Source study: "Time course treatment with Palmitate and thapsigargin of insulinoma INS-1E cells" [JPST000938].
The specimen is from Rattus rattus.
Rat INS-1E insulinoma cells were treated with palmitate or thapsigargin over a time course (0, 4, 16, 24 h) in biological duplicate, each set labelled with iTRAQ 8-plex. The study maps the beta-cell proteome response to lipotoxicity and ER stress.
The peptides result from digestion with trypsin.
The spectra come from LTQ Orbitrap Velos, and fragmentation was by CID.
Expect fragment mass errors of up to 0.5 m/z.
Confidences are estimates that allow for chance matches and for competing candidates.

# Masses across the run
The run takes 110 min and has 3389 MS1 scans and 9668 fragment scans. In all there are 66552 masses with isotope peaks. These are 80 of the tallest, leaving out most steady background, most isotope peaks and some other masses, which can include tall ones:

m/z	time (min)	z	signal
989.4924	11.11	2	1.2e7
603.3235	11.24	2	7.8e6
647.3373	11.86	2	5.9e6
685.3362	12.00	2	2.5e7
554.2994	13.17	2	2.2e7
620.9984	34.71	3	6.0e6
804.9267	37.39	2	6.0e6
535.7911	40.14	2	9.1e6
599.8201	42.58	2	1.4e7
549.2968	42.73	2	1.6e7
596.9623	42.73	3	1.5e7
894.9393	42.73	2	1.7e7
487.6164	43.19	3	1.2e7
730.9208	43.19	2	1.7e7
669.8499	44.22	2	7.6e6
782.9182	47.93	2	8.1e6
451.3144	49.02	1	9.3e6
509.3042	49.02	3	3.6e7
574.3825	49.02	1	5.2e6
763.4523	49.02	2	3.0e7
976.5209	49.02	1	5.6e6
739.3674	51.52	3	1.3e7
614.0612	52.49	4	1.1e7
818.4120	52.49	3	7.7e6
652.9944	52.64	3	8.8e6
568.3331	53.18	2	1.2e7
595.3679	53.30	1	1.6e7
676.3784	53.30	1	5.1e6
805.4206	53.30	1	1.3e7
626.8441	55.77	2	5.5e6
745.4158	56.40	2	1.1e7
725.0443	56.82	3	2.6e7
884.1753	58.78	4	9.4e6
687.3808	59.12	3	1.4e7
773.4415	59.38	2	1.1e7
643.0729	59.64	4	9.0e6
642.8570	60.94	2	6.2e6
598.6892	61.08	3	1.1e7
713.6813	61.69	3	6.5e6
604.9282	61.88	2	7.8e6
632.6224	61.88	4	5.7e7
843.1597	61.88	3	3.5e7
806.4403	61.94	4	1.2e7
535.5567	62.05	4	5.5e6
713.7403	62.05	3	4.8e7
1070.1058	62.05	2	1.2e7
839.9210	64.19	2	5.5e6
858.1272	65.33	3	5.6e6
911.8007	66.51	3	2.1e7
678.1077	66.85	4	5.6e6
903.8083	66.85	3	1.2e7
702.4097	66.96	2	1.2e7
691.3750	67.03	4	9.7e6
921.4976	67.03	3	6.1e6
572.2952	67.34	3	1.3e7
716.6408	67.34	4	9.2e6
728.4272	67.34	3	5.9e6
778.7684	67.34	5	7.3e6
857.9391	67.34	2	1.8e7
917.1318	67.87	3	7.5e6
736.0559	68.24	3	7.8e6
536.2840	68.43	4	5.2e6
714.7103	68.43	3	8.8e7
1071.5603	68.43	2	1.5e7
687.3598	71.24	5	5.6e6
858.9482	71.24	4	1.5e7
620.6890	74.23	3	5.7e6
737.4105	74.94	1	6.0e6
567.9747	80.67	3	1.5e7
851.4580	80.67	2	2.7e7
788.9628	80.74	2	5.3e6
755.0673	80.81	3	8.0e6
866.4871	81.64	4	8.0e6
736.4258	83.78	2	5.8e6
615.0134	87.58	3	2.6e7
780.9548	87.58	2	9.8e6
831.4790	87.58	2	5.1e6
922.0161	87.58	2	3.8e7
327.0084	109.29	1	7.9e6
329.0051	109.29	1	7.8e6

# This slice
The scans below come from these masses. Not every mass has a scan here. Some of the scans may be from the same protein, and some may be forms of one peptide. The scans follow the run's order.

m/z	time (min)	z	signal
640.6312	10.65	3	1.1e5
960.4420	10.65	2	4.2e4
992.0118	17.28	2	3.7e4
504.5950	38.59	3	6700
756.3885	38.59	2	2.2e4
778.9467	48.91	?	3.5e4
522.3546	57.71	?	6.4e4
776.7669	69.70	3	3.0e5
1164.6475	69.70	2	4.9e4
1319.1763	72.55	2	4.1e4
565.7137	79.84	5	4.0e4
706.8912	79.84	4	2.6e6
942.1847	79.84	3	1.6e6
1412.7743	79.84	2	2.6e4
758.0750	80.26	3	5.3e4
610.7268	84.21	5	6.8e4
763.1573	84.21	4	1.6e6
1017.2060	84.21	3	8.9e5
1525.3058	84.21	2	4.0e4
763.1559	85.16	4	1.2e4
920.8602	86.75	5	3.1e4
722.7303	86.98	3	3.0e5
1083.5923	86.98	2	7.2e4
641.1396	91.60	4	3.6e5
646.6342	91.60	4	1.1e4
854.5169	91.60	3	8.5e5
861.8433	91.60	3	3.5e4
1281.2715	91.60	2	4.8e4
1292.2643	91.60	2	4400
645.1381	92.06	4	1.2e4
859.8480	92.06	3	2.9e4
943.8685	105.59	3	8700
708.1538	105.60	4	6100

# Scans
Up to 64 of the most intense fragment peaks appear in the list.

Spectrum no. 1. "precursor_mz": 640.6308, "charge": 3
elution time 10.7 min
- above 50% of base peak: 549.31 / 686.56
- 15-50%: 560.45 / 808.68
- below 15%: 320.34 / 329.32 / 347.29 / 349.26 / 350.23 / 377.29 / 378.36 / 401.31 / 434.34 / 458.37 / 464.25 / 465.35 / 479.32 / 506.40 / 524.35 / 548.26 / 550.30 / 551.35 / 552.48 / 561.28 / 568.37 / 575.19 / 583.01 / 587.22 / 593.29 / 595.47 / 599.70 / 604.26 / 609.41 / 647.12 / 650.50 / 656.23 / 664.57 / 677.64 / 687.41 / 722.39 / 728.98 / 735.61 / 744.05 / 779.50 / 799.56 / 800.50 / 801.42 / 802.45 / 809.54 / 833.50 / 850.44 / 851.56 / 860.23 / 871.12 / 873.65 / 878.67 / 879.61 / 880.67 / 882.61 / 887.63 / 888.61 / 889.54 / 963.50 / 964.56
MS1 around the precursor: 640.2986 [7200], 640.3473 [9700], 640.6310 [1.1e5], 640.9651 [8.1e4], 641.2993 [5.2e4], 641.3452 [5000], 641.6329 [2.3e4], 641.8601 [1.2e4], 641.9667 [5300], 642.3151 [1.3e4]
Peak identities: 464.25 -> y(3) | 593.29 -> y(4) | 722.39 -> y(5) | 850.44 -> y(6) | 963.50 -> y(7) | 560.45 -> y(8)++ | 686.56 -> y(10)++ | 744.05 -> y(11)++ | 434.34 -> b(1) | 549.31 -> b(2) | 801.42 -> b(4) | 465.35 -> y(3) 13C | 550.30 -> b(2) 13C | 802.45 -> b(4) 13C | 964.56 -> y(7) 13C
ID: [iTRAQ8plex]-EDHDRLQEEC[Carbamidomethyl]ER
Confidence: confident

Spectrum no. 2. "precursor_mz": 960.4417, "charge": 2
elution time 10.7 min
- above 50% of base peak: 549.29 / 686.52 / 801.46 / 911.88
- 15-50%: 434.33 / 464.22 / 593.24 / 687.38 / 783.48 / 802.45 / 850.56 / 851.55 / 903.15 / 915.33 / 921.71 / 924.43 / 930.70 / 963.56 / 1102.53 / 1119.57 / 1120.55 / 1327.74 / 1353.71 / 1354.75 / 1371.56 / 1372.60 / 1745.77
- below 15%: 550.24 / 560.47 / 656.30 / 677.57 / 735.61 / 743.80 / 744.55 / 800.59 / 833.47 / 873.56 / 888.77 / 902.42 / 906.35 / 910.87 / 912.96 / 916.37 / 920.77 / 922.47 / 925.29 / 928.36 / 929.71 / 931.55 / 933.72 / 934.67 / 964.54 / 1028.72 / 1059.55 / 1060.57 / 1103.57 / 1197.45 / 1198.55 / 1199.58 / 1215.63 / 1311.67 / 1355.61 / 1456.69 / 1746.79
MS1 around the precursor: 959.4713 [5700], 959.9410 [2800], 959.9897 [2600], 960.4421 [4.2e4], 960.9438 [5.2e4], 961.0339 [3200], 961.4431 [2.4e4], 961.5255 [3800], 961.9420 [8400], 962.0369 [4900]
The same neutral mass as scan 1, in a different charge state and at about the same time. Recurring here: that scan's b(1), b(2), b(4), y(3), y(4), y(7), y(8)++ and y(11)++.
Peak identities: 464.22 -> y(3) | 593.24 -> y(4) | 963.56 -> y(7) | 1119.57 -> y(8) | 560.47 -> y(8)++ | 1371.56 -> y(10) | 743.80 -> y(11)++ | 434.33 -> b(1) | 549.29 -> b(2) | 801.46 -> b(4) | 1198.55 -> b(7) | 1327.74 -> b(8) | 1456.69 -> b(9) | 1745.77 -> b(11) | 873.56 -> b(11)++ | 1102.53 -> y(8)-NH3 | 783.48 -> b(4)-H2O | 686.52 -> y(10)++ or b(3) | 550.24 -> b(2) 13C | 802.45 -> b(4) 13C | 964.54 -> y(7) 13C | 1103.57 -> y(8)-NH3 13C | 1120.55 -> y(8) 13C | 1199.58 -> b(7) 13C | 1372.60 -> y(10) 13C | 1746.79 -> b(11) 13C
ID: [iTRAQ8plex]-EDHDRLQEEC[Carbamidomethyl]ER
Confidence: confident

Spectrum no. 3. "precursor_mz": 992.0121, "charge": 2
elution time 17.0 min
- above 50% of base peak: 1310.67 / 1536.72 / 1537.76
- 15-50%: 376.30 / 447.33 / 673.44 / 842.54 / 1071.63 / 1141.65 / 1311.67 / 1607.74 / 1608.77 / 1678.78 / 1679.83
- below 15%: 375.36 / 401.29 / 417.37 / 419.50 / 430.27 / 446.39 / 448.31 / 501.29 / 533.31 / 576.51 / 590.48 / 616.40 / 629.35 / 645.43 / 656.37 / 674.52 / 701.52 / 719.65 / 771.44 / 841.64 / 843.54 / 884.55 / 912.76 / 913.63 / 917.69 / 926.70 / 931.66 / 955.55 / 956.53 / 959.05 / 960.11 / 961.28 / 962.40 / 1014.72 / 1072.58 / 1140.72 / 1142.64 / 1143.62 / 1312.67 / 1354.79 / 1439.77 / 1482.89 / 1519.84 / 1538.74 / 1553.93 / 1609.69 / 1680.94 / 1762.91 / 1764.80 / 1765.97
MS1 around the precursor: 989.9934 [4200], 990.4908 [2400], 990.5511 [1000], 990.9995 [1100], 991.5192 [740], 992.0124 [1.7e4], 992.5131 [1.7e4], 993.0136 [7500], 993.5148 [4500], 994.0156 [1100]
Peak identities: 430.27 -> y(4) | 501.29 -> y(5) | 629.35 -> y(6) | 771.44 -> y(8) | 842.54 -> y(9) | 1071.63 -> y(12) | 1142.64 -> y(13) | 1310.67 -> y(15) | 1439.77 -> y(16) | 1536.72 -> y(17) | 1607.74 -> y(18) | 376.30 -> b(1) | 447.33 -> b(2) | 673.44 -> b(4) | 841.64 -> b(6) | 1141.65 -> b(10) | 1354.79 -> b(13) | 1482.89 -> b(14) | 1553.93 -> b(15) | 1519.84 -> y(17)-NH3 | 419.50 -> a(2) | 645.43 -> a(4) | 884.55 -> a(7) | 448.31 -> b(2) 13C | 674.52 -> b(4) 13C | 843.54 -> y(9) 13C | 1072.58 -> y(12) 13C | 1143.62 -> y(13) 13C | 1311.67 -> y(15) 13C | 1537.76 -> y(17) 13C | 1608.77 -> y(18) 13C
ID: [iTRAQ8plex]-AAPEPAAGGDAAAQAPSAR
Confidence: confident

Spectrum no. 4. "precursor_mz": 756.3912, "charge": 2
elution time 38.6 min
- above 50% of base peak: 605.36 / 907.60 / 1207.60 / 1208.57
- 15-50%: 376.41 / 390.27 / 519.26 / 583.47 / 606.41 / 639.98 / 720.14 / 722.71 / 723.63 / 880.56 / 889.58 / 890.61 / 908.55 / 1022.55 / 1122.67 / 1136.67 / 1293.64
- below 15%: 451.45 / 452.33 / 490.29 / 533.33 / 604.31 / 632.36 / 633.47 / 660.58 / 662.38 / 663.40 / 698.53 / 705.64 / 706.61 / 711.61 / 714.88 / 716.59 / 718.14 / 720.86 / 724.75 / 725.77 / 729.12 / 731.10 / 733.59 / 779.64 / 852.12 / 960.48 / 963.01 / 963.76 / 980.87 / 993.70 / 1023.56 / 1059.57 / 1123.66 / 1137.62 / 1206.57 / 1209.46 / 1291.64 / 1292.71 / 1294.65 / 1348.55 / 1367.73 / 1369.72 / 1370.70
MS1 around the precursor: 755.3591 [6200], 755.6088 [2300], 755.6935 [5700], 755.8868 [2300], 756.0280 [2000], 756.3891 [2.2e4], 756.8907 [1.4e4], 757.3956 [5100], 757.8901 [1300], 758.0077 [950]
Peak identities: 390.27 -> y(3) | 519.26 -> y(4) | 632.36 -> y(5) | 779.64 -> y(6) | 907.60 -> y(7) | 1022.55 -> y(8) | 1136.67 -> y(9) | 376.41 -> b(1) | 490.29 -> b(2) | 605.36 -> b(3) | 733.59 -> b(4) | 880.56 -> b(5) | 993.70 -> b(6) | 1122.67 -> b(7) | 889.58 -> y(7)-H2O | 890.61 -> y(7)-NH3 | 716.59 -> b(4)-NH3 | 705.64 -> a(4) | 606.41 -> b(3) 13C | 908.55 -> y(7) 13C | 1023.56 -> y(8) 13C | 1123.66 -> b(7) 13C | 1137.62 -> y(9) 13C
ID: [iTRAQ8plex]-ANDQFLESQR
Confidence: confident

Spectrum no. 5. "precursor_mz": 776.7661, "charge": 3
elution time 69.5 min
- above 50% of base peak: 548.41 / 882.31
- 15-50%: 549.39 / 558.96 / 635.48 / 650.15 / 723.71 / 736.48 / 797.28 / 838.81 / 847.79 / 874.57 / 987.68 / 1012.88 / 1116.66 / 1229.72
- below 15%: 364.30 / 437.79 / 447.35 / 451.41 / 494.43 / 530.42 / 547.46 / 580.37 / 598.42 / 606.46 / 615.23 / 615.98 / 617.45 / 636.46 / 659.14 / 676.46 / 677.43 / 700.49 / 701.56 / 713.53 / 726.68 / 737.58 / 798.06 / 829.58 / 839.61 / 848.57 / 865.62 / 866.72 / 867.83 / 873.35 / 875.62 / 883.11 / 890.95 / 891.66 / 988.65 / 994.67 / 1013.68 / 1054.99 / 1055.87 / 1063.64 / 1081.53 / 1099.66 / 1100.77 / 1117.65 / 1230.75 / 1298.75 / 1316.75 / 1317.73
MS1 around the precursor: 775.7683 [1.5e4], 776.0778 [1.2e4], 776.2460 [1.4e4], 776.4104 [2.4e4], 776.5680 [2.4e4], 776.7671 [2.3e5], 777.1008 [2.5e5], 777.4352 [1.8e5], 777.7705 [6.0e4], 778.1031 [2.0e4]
Peak identities: 451.41 -> y(1) | 548.41 -> y(2) | 635.48 -> y(3) | 736.48 -> y(4) | 865.62 -> y(5) | 1099.66 -> y(7) | 547.46 -> b(2) | 676.46 -> b(3) | 874.57 -> b(5) | 987.68 -> b(6) | 1116.66 -> b(7) | 558.96 -> b(7)++ | 1229.72 -> b(8) | 615.23 -> b(8)++ | 1316.75 -> b(9) | 659.14 -> b(9)++ | 797.28 -> b(11)++ | 847.79 -> b(12)++ | 617.45 -> y(3)-H2O | 994.67 -> y(6)-H2O | 606.46 -> b(8)-H2O++ | 1298.75 -> b(9)-H2O | 650.15 -> b(9)-H2O++ | 723.71 -> b(10)-H2O++ | 838.81 -> b(12)-H2O++ | 882.31 -> b(13)-H2O++ | 549.39 -> y(2) 13C | 636.46 -> y(3) 13C | 737.58 -> y(4) 13C | 866.72 -> y(5) 13C | 875.62 -> b(5) 13C | 988.65 -> b(6) 13C | 1100.77 -> y(7) 13C | 1117.65 -> b(7) 13C | 1230.75 -> b(8) 13C | 1317.73 -> b(9) 13C
ID: [iTRAQ8plex]-NQEVVIEISFETSPK[iTRAQ8plex]
Confidence: confident

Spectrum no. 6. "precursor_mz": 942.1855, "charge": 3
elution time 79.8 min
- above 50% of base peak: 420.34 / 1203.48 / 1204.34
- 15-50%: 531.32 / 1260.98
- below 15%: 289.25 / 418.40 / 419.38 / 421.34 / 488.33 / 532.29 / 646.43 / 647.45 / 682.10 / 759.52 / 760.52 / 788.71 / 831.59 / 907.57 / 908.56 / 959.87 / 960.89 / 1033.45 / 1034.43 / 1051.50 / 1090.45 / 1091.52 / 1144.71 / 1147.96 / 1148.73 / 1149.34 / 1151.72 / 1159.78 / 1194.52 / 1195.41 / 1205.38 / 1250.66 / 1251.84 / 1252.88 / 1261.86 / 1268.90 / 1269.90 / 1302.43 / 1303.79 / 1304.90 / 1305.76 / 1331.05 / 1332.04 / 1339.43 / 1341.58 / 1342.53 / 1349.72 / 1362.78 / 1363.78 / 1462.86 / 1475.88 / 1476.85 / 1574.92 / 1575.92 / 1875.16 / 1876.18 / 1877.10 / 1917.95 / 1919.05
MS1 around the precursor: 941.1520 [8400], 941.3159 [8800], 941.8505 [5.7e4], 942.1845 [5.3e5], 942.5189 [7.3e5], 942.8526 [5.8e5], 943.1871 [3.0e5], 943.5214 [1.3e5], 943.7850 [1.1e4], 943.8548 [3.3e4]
Peak identities: 289.25 -> y(2) | 418.40 -> y(3) | 531.32 -> y(4) | 759.52 -> y(6) | 1362.78 -> y(9) | 682.10 -> y(9)++ | 1475.88 -> y(10) | 1574.92 -> y(11) | 959.87 -> y(14)++ | 1203.48 -> y(18)++ | 420.34 -> b(1) | 907.57 -> b(5) | 1151.72 -> b(7) | 1250.66 -> b(8) | 1349.72 -> b(9) | 1462.86 -> b(10) | 1147.96 -> b(15)++ | 1268.90 -> b(17)++ | 1195.41 -> b(16)-H2O++ | 646.43 -> y(5) or b(3) | 421.34 -> b(1) 13C | 532.29 -> y(4) 13C | 908.56 -> b(5) 13C | 1363.78 -> y(9) 13C | 1476.85 -> y(10) 13C | 1575.92 -> y(11) 13C
ID: [iTRAQ8plex]-DPENFPFVVLGNK[iTRAQ8plex]IDLENR
Confidence: confident

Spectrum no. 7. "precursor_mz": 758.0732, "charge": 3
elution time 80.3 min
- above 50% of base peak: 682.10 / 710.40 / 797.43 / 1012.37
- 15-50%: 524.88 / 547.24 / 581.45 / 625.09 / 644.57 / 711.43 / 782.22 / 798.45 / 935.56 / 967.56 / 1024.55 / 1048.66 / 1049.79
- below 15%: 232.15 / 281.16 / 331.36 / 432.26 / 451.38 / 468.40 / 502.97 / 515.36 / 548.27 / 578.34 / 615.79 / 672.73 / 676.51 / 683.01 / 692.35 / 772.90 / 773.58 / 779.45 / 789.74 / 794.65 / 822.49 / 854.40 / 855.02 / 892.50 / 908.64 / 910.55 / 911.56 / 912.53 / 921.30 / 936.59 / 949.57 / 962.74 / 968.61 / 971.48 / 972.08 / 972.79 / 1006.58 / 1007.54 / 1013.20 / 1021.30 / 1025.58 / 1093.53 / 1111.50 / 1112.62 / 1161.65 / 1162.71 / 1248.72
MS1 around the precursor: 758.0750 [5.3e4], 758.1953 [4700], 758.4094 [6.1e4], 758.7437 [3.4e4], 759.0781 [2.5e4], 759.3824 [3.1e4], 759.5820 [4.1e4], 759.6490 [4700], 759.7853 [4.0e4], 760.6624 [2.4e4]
Peak identities: 232.15 -> y(2) | 331.36 -> y(3) | 432.26 -> y(4) | 547.24 -> y(5) | 710.40 -> y(6) | 797.43 -> y(7) | 910.55 -> y(8) | 967.56 -> y(9) | 1024.55 -> y(10) | 1111.50 -> y(11) | 578.34 -> b(3) | 822.49 -> b(5) | 935.56 -> b(6) | 468.40 -> b(6)++ | 1048.66 -> b(7) | 524.88 -> b(7)++ | 1161.65 -> b(8) | 581.45 -> b(8)++ | 1248.72 -> b(9) | 625.09 -> b(9)++ | 682.10 -> b(11)++ | 782.22 -> b(13)++ | 971.48 -> b(16)++ | 1021.30 -> b(17)++ | 1049.79 -> b(18)++ | 692.35 -> y(6)-H2O | 779.45 -> y(7)-H2O | 892.50 -> y(8)-H2O | 949.57 -> y(9)-H2O | 1006.58 -> y(10)-H2O | 1093.53 -> y(11)-H2O | 644.57 -> b(10)-H2O++ | 962.74 -> b(16)-H2O++ | 1012.37 -> b(17)-H2O++ | 548.27 -> y(5) 13C | 711.43 -> y(6) 13C | 798.45 -> y(7) 13C | 911.56 -> y(8) 13C | 936.59 -> b(6) 13C | 968.61 -> y(9) 13C | 1025.58 -> y(10) 13C | 1112.62 -> y(11) 13C | 1162.71 -> b(8) 13C
ID: [iTRAQ8plex]-SGEPFIILSGGLSYDTVGR
Confidence: confident

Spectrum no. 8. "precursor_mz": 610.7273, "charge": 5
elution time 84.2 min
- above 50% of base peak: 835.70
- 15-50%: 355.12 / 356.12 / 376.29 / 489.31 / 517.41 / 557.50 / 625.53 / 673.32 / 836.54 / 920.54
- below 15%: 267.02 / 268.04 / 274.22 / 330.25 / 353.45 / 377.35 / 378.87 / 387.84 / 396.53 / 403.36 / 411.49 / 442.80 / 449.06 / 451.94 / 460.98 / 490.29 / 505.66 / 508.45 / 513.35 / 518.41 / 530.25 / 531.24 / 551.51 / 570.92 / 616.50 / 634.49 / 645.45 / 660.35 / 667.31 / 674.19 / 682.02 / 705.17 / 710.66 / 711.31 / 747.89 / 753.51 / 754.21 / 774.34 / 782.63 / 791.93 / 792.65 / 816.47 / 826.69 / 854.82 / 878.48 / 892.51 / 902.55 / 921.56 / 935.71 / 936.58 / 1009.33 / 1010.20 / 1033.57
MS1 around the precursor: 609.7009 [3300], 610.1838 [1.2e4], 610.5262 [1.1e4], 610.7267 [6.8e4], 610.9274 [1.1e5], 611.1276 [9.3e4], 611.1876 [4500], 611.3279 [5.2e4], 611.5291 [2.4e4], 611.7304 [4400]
Peak identities: 274.22 -> y(2) | 403.36 -> y(3) | 531.24 -> y(4) | 660.35 -> y(5) | 878.48 -> y(6) | 835.70 -> y(10)++ | 557.50 -> y(10)+++ | 935.71 -> y(12)++ | 673.32 -> y(13)+++ | 376.29 -> b(1) | 489.31 -> b(2) | 920.54 -> b(6) | 1033.57 -> b(7) | 517.41 -> b(7)++ | 634.49 -> b(9)++ | 377.35 -> b(1) 13C | 490.29 -> b(2) 13C | 921.56 -> b(6) 13C
ID: [iTRAQ8plex]-AIDTSQLFSIPK[iTRAQ8plex]DFW[Dioxidation]EQEVR
Confidence: fairly confident

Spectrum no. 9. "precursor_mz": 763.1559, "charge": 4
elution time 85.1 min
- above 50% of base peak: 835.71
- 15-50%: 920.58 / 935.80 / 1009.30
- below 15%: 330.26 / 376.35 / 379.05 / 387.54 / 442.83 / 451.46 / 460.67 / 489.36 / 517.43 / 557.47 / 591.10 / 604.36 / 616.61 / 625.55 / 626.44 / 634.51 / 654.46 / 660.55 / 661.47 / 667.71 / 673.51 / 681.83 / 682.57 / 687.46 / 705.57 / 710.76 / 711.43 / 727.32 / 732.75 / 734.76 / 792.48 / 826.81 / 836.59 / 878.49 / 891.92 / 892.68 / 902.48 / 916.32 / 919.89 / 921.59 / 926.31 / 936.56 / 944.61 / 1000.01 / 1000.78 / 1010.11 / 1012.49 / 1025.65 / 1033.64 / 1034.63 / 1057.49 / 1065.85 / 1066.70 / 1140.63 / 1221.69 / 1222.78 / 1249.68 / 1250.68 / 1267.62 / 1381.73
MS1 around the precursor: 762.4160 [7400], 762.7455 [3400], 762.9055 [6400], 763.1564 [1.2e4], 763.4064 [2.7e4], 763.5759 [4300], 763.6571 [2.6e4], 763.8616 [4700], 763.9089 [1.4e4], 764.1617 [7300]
Same neutral mass as scan 8, at another charge. The peaks in common include that scan's b(1), b(2), b(6), b(7), b(7)++, y(6), y(10)++ and y(12)++.
Peak identities: 878.49 -> y(6) | 835.71 -> y(10)++ | 935.80 -> y(12)++ | 1009.30 -> y(13)++ | 1065.85 -> y(14)++ | 376.35 -> b(1) | 489.36 -> b(2) | 604.36 -> b(3) | 705.57 -> b(4) | 792.48 -> b(5) | 920.58 -> b(6) | 1033.64 -> b(7) | 517.43 -> b(7)++ | 1249.68 -> b(9)-H2O | 625.55 -> b(9)-H2O++ | 921.59 -> b(6) 13C | 1034.63 -> b(7) 13C
ID: [iTRAQ8plex]-AIDTSQLFSIPK[iTRAQ8plex]DFW[Dioxidation]EQEVR
Confidence: fairly confident

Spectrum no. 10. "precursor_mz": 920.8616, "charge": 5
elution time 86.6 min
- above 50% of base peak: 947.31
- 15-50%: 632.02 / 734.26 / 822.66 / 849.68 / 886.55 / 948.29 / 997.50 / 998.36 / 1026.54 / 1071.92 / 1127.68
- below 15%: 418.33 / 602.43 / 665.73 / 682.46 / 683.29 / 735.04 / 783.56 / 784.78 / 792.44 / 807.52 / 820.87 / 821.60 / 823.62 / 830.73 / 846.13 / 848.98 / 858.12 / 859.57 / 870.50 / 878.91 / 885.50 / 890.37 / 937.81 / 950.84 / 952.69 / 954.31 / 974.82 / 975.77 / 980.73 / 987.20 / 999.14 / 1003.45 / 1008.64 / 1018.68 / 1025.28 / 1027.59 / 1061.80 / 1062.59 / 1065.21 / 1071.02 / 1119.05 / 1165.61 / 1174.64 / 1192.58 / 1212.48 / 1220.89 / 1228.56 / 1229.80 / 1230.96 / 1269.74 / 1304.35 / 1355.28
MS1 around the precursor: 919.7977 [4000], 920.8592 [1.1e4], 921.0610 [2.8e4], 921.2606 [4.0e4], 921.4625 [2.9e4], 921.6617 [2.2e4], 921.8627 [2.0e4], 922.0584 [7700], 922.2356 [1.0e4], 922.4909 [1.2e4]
Peak identities: 848.98 -> y(12)++ | 947.31 -> y(14)++ | 1220.89 -> y(19)++ | 418.33 -> b(1) | 682.46 -> b(3) | 1026.54 -> b(6) | 822.66 -> b(11)++ | 1230.96 -> b(18)++ | 1304.35 -> b(19)++ | 1008.64 -> b(6)-H2O | 1269.74 -> b(8)-H2O | 1127.68 -> b(7) or y(17)++ | 1027.59 -> b(6) 13C
ID: [iTRAQ8plex]-LTYSQETC[Carbamidomethyl]ENLQEM[Oxidation]LGELFTPVETPEAPNRGFFK[iTRAQ8plex]
Confidence: fairly confident

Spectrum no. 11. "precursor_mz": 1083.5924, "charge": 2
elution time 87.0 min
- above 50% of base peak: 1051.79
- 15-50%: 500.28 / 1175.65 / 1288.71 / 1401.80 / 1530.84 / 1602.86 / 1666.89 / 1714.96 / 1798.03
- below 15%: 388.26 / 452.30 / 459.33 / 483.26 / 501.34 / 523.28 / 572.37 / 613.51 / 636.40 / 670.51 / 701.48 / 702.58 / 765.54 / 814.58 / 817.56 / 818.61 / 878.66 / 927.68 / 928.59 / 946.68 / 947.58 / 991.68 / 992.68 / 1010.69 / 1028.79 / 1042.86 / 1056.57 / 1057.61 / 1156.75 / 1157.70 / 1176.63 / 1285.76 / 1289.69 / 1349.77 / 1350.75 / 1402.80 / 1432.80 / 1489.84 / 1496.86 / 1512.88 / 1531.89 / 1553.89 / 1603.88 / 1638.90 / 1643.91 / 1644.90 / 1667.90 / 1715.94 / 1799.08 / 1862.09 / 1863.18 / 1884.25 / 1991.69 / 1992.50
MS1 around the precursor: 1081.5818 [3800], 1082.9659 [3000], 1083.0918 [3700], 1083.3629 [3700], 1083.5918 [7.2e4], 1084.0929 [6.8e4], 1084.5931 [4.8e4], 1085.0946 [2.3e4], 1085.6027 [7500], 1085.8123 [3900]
Peak identities: 500.28 -> y(4) | 613.51 -> y(5) | 670.51 -> y(6) | 817.56 -> y(7) | 946.68 -> y(8) | 1175.65 -> y(10) | 1288.71 -> y(11) | 1401.80 -> y(12) | 701.48 -> y(12)++ | 1530.84 -> y(13) | 1643.91 -> y(14) | 1714.96 -> y(15) | 452.30 -> b(1) | 523.28 -> b(2) | 636.40 -> b(3) | 765.54 -> b(4) | 878.66 -> b(5) | 991.68 -> b(6) | 1349.77 -> b(9) | 1496.86 -> b(10) | 1553.89 -> b(11) | 1666.89 -> b(12) | 483.26 -> y(4)-NH3 | 1056.57 -> y(9)-H2O | 1057.61 -> y(9)-NH3 | 1512.88 -> y(13)-H2O | 1638.90 -> a(12) | 501.34 -> y(4) 13C | 818.61 -> y(7) 13C | 947.58 -> y(8) 13C | 992.68 -> b(6) 13C | 1176.63 -> y(10) 13C | 1289.69 -> y(11) 13C | 1350.75 -> b(9) 13C | 1402.80 -> y(12) 13C | 1531.89 -> y(13) 13C | 1644.90 -> y(14) 13C | 1667.90 -> b(12) 13C | 1715.94 -> y(15) 13C
ID: [iTRAQ8plex]-M[Oxidation]ALELLTQEFGIPVER
Confidence: confident

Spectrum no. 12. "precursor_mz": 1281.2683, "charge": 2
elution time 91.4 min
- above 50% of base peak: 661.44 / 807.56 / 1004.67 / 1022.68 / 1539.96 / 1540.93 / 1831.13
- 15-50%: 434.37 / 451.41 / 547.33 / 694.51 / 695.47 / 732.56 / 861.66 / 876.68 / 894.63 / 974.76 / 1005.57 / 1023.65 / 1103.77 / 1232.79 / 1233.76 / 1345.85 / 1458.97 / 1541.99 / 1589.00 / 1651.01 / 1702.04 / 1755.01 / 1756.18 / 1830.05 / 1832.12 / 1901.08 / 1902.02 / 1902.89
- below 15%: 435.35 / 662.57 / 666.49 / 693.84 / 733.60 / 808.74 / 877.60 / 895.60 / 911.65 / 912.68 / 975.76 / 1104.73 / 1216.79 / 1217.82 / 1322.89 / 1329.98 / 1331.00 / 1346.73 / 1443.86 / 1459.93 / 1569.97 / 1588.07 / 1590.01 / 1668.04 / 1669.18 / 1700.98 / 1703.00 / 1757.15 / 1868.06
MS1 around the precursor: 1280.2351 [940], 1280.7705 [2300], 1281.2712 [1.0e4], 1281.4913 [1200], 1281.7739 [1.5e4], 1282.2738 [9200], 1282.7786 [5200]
Peak identities: 451.41 -> y(1) | 661.44 -> y(3) | 732.56 -> y(4) | 861.66 -> y(5) | 974.76 -> y(6) | 1103.77 -> y(7) | 1216.79 -> y(8) | 1329.98 -> y(9) | 1539.96 -> y(11) | 1668.04 -> y(12) | 1755.01 -> y(13) | 1868.06 -> y(14) | 547.33 -> b(2) | 694.51 -> b(3) | 807.56 -> b(4) | 894.63 -> b(5) | 1022.68 -> b(6) | 1232.79 -> b(8) | 1345.85 -> b(9) | 1458.97 -> b(10) | 1588.07 -> b(11) | 1700.98 -> b(12) | 1830.05 -> b(13) | 1901.08 -> b(14) | 1651.01 -> y(12)-NH3 | 876.68 -> b(5)-H2O | 1004.67 -> b(6)-H2O | 1569.97 -> b(11)-H2O | 666.49 -> a(3) | 434.37 -> b(1) or y(1)-NH3 | 662.57 -> y(3) 13C | 695.47 -> b(3) 13C | 733.60 -> y(4) 13C | 808.74 -> b(4) 13C | 895.60 -> b(5) 13C | 975.76 -> y(6) 13C | 1005.57 -> b(6)-H2O 13C | 1023.65 -> b(6) 13C | 1104.73 -> y(7) 13C | 1233.76 -> b(8) 13C | 1331.00 -> y(9) 13C | 1346.73 -> b(9) 13C | 1459.93 -> b(10) 13C | 1540.93 -> y(11) 13C | 1756.18 -> y(13) 13C
ID: [iTRAQ8plex]-EIFLSQPILLELEAPLK[iTRAQ8plex]
Confidence: confident

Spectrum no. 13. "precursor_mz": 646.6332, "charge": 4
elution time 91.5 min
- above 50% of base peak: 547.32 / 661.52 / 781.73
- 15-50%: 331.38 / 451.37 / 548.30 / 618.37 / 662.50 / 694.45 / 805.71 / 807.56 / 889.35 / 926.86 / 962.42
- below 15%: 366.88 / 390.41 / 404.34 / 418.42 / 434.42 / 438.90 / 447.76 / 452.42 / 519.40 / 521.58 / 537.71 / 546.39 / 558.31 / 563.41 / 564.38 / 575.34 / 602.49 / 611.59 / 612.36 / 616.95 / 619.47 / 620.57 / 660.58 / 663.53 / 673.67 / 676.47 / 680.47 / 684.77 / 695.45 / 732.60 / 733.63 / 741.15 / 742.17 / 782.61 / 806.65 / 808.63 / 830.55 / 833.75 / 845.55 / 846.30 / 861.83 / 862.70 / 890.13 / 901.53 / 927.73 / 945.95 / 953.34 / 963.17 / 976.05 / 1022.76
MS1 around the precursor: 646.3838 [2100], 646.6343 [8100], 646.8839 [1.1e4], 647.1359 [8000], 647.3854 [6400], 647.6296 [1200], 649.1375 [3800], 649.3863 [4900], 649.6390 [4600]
Against scan 12, the neutral mass is about 21.98 Da heavier. Recurring here: that scan's b(2), b(3), b(4), b(6), y(1), y(3) and y(4).
Peak identities: 451.37 -> y(1) | 564.38 -> y(2) | 661.52 -> y(3) | 331.38 -> y(3)++ | 732.60 -> y(4) | 366.88 -> y(4)++ | 781.73 -> y(11)++ | 845.55 -> y(12)++ | 889.35 -> y(13)++ | 547.32 -> b(2) | 694.45 -> b(3) | 807.56 -> b(4) | 404.34 -> b(4)++ | 1022.76 -> b(6) | 616.95 -> b(8)++ | 805.71 -> b(11)++ | 926.86 -> b(13)++ | 962.42 -> b(14)++ | 546.39 -> y(2)-H2O | 519.40 -> a(2) | 452.42 -> y(1) 13C | 548.30 -> b(2) 13C | 662.50 -> y(3) 13C | 695.45 -> b(3) 13C | 808.63 -> b(4) 13C
ID: [iTRAQ8plex]-EIFLSQPILLELEAPLK[iTRAQ8plex] with a sodium ion in place of a proton (+21.982 Da) (unlocalised)
Confidence: fairly confident

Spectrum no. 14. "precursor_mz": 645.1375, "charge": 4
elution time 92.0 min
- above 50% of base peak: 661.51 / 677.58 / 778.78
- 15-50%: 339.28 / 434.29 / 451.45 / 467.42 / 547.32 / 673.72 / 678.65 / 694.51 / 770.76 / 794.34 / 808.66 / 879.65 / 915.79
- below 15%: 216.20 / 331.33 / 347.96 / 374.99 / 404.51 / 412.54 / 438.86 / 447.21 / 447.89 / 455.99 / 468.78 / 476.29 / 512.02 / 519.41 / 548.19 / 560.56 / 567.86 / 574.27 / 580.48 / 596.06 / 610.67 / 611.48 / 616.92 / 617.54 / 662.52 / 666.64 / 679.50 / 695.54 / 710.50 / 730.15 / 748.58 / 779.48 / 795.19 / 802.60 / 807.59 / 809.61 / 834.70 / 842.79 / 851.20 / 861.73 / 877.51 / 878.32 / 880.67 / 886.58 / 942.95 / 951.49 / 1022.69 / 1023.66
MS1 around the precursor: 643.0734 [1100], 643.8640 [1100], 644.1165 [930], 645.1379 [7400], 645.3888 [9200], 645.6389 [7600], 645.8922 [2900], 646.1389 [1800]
Compared with scan 12, this peptide measures about 16.00 Da heavier. Recurring here: scan 12's b(3), b(4), b(6) and y(1). Moved by the same mass: scan 12's y(3) to 677.58, y(4) to 748.58.
Peak identities: 451.45 -> y(1) | 677.58 -> y(3) | 339.28 -> y(3)++ | 748.58 -> y(4) | 374.99 -> y(4)++ | 778.78 -> y(11)++ | 842.79 -> y(12)++ | 942.95 -> y(14)++ | 434.29 -> b(1) | 694.51 -> b(3) | 347.96 -> b(3)++ | 807.59 -> b(4) | 1022.69 -> b(6) | 851.20 -> b(12)++ | 915.79 -> b(13)++ | 519.41 -> a(2) | 673.72 -> y(9)++ or b(9)++ | 730.15 -> y(10)++ or b(10)++ | 678.65 -> y(3) 13C | 695.54 -> b(3) 13C | 1023.66 -> b(6) 13C
ID: [iTRAQ8plex]-EIFLSQPILLELEAP[Oxidation]LK[iTRAQ8plex]
Confidence: leaning

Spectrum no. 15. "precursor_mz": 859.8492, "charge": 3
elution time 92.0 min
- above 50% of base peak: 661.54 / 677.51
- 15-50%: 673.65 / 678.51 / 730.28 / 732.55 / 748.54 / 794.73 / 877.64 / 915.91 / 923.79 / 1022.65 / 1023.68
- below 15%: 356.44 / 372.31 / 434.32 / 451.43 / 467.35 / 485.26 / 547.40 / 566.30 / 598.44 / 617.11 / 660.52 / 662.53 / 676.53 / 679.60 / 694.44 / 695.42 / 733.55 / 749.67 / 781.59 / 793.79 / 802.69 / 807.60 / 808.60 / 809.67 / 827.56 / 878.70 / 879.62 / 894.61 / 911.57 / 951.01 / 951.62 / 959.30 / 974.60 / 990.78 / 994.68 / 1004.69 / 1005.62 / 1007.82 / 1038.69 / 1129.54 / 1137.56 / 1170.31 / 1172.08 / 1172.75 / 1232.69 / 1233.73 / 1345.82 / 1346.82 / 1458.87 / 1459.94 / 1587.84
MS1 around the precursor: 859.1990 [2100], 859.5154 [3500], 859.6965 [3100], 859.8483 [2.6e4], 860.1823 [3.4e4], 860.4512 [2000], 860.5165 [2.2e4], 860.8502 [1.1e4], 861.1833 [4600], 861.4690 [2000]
Compared with scan 12, the neutral mass is about 16.00 Da heavier. Shared peaks include scan 12's b(3), b(4), b(5), b(6), b(11) and y(1). Shifted by that mass: that scan's y(3) to 677.51, y(4) to 748.54, y(5) to 877.64, y(6) to 990.78.
Peak identities: 451.43 -> y(1) | 677.51 -> y(3) | 748.54 -> y(4) | 877.64 -> y(5) | 990.78 -> y(6) | 694.44 -> b(3) | 807.60 -> b(4) | 894.61 -> b(5) | 1022.65 -> b(6) | 1587.84 -> b(11) | 794.73 -> b(11)++ | 915.91 -> b(13)++ | 951.01 -> b(14)++ | 660.52 -> y(3)-NH3 | 676.53 -> b(3)-H2O | 1004.69 -> b(6)-H2O | 994.68 -> a(6) | 617.11 -> y(8)++ or b(8)++ | 673.65 -> y(9)++ or b(9)++ | 730.28 -> y(10)++ or b(10)++ | 1232.69 -> b(8) or y(8) | 1345.82 -> b(9) or y(9) | 1458.87 -> y(10) or b(10) | 678.51 -> y(3) 13C | 695.42 -> b(3) 13C | 749.67 -> y(4) 13C | 878.70 -> y(5) 13C | 1023.68 -> b(6) 13C
ID: [iTRAQ8plex]-EIFLSQPILLELEAP[Oxidation]LK[iTRAQ8plex]
Confidence: leaning

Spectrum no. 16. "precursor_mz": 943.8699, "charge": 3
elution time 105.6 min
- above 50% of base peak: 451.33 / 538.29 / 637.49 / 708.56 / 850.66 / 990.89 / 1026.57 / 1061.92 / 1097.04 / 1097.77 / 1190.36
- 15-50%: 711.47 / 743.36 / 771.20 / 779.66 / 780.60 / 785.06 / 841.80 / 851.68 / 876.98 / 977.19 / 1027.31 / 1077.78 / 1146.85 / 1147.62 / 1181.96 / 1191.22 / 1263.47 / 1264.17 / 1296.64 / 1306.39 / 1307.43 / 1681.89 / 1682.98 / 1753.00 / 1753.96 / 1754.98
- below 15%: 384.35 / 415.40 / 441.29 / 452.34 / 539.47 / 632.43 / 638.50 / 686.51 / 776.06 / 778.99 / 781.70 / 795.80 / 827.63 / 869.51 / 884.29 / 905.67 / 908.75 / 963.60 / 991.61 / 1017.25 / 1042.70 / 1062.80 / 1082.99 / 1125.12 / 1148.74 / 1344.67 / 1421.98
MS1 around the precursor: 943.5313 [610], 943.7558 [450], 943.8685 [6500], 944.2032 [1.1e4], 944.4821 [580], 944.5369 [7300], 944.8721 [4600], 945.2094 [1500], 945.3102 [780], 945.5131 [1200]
Peak identities: 451.33 -> y(1) | 538.29 -> y(2) | 637.49 -> y(3) | 708.56 -> y(4) | 779.66 -> y(5) | 850.66 -> y(6) | 963.60 -> y(7) | 1077.78 -> y(9) | 1421.98 -> b(10) | 711.47 -> b(10)++ | 785.06 -> b(11)++ | 1681.89 -> b(12) | 841.80 -> b(12)++ | 1753.00 -> b(13) | 876.98 -> b(13)++ | 905.67 -> b(14)++ | 990.89 -> b(16)++ | 1061.92 -> b(18)++ | 1097.04 -> b(19)++ | 1146.85 -> b(20)++ | 1190.36 -> b(21)++ | 743.36 -> b(7)-H2O | 776.06 -> b(11)-H2O++ | 1017.25 -> b(17)-H2O++ | 452.34 -> y(1) 13C | 539.47 -> y(2) 13C | 638.50 -> y(3) 13C | 780.60 -> y(5) 13C | 851.68 -> y(6) 13C | 1682.98 -> b(12) 13C | 1753.96 -> b(13) 13C
ID: [Acetyl]-GDQALSFLK[iTRAQ8plex]DFLAGGIAAAVSK[iTRAQ8plex]
Confidence: confident

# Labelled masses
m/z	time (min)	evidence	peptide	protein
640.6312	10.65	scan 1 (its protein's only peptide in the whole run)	[iTRAQ8plex]-EDHDRLQEEC[Carbamidomethyl]ER	Mad1l1 (rests on one peptide)
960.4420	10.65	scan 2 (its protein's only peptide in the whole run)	[iTRAQ8plex]-EDHDRLQEEC[Carbamidomethyl]ER	Mad1l1 (rests on one peptide)
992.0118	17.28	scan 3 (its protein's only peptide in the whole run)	[iTRAQ8plex]-AAPEPAAGGDAAAQAPSAR	Crls1 (rests on one peptide)
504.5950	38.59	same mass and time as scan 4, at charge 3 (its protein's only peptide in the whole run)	[iTRAQ8plex]-ANDQFLESQR	Rabep1 (rests on one peptide)
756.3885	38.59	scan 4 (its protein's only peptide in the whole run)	[iTRAQ8plex]-ANDQFLESQR	Rabep1 (rests on one peptide)
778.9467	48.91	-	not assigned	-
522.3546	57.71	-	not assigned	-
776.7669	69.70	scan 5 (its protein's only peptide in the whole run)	[iTRAQ8plex]-NQEVVIEISFETSPK[iTRAQ8plex]	Lta4h (rests on one peptide)
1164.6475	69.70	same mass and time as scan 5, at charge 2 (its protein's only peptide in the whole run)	[iTRAQ8plex]-NQEVVIEISFETSPK[iTRAQ8plex]	Lta4h (rests on one peptide)
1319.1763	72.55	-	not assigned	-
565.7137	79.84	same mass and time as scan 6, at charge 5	[iTRAQ8plex]-DPENFPFVVLGNK[iTRAQ8plex]IDLENR	Rab7a
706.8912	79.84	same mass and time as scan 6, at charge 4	[iTRAQ8plex]-DPENFPFVVLGNK[iTRAQ8plex]IDLENR	Rab7a
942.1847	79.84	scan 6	[iTRAQ8plex]-DPENFPFVVLGNK[iTRAQ8plex]IDLENR	Rab7a
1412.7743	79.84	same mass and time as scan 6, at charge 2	[iTRAQ8plex]-DPENFPFVVLGNK[iTRAQ8plex]IDLENR	Rab7a
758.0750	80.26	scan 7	[iTRAQ8plex]-SGEPFIILSGGLSYDTVGR	Stxbp5
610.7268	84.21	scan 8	[iTRAQ8plex]-AIDTSQLFSIPK[iTRAQ8plex]DFW[Dioxidation]EQEVR	Pck2
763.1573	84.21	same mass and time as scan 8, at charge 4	[iTRAQ8plex]-AIDTSQLFSIPK[iTRAQ8plex]DFW[Dioxidation]EQEVR	Pck2
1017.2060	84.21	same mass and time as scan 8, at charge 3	[iTRAQ8plex]-AIDTSQLFSIPK[iTRAQ8plex]DFW[Dioxidation]EQEVR	Pck2
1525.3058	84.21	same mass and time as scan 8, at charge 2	[iTRAQ8plex]-AIDTSQLFSIPK[iTRAQ8plex]DFW[Dioxidation]EQEVR	Pck2
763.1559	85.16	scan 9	[iTRAQ8plex]-AIDTSQLFSIPK[iTRAQ8plex]DFW[Dioxidation]EQEVR	Pck2
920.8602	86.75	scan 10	[iTRAQ8plex]-LTYSQETC[Carbamidomethyl]ENLQEM[Oxidation]LGELFTPVETPEAPNRGFFK[iTRAQ8plex]	Stxbp5
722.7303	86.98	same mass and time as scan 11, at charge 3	[iTRAQ8plex]-M[Oxidation]ALELLTQEFGIPVER	Aars1
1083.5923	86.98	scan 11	[iTRAQ8plex]-M[Oxidation]ALELLTQEFGIPVER	Aars1
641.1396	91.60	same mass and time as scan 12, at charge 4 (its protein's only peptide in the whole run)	[iTRAQ8plex]-EIFLSQPILLELEAPLK[iTRAQ8plex]	Ppp1ca (or a close relative) (rests on one peptide)
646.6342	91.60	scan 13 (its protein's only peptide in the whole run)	[iTRAQ8plex]-EIFLSQPILLELEAPLK[iTRAQ8plex] + a sodium ion in place of a proton (+21.982 Da) (site open)	Ppp1ca (or a close relative) (rests on one peptide)
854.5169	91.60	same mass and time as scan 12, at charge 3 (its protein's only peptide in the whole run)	[iTRAQ8plex]-EIFLSQPILLELEAPLK[iTRAQ8plex]	Ppp1ca (or a close relative) (rests on one peptide)
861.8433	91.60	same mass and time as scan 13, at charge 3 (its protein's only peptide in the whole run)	[iTRAQ8plex]-EIFLSQPILLELEAPLK[iTRAQ8plex] + a sodium ion in place of a proton (+21.982 Da) (site open)	Ppp1ca (or a close relative) (rests on one peptide)
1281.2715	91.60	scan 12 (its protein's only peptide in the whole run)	[iTRAQ8plex]-EIFLSQPILLELEAPLK[iTRAQ8plex]	Ppp1ca (or a close relative) (rests on one peptide)
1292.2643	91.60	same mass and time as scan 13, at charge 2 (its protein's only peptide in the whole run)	[iTRAQ8plex]-EIFLSQPILLELEAPLK[iTRAQ8plex] with a sodium ion in place of a proton (+21.982 Da); the site is not settled	Ppp1ca (or a close relative) (rests on one peptide)
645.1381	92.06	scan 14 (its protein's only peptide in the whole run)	[iTRAQ8plex]-EIFLSQPILLELEAP[Oxidation]LK[iTRAQ8plex] (uncertain)	Ppp1ca (or a close relative), if the peptide is right (rests on one peptide)
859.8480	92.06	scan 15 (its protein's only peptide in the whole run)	[iTRAQ8plex]-EIFLSQPILLELEAP[Oxidation]LK[iTRAQ8plex] (uncertain)	Ppp1ca (or a close relative), if the peptide is right (rests on one peptide)
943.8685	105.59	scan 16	[Acetyl]-GDQALSFLK[iTRAQ8plex]DFLAGGIAAAVSK[iTRAQ8plex]	Slc25a4
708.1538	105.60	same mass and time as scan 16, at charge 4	[Acetyl]-GDQALSFLK[iTRAQ8plex]DFLAGGIAAAVSK[iTRAQ8plex]	Slc25a4

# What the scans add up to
- Scans 7 and 10: 2 peptides of Syntaxin-binding protein 5 (Stxbp5, Q9WU70, Rattus norvegicus). These scans cover residues 306-324 and 1017-1050 of its 1152 residues.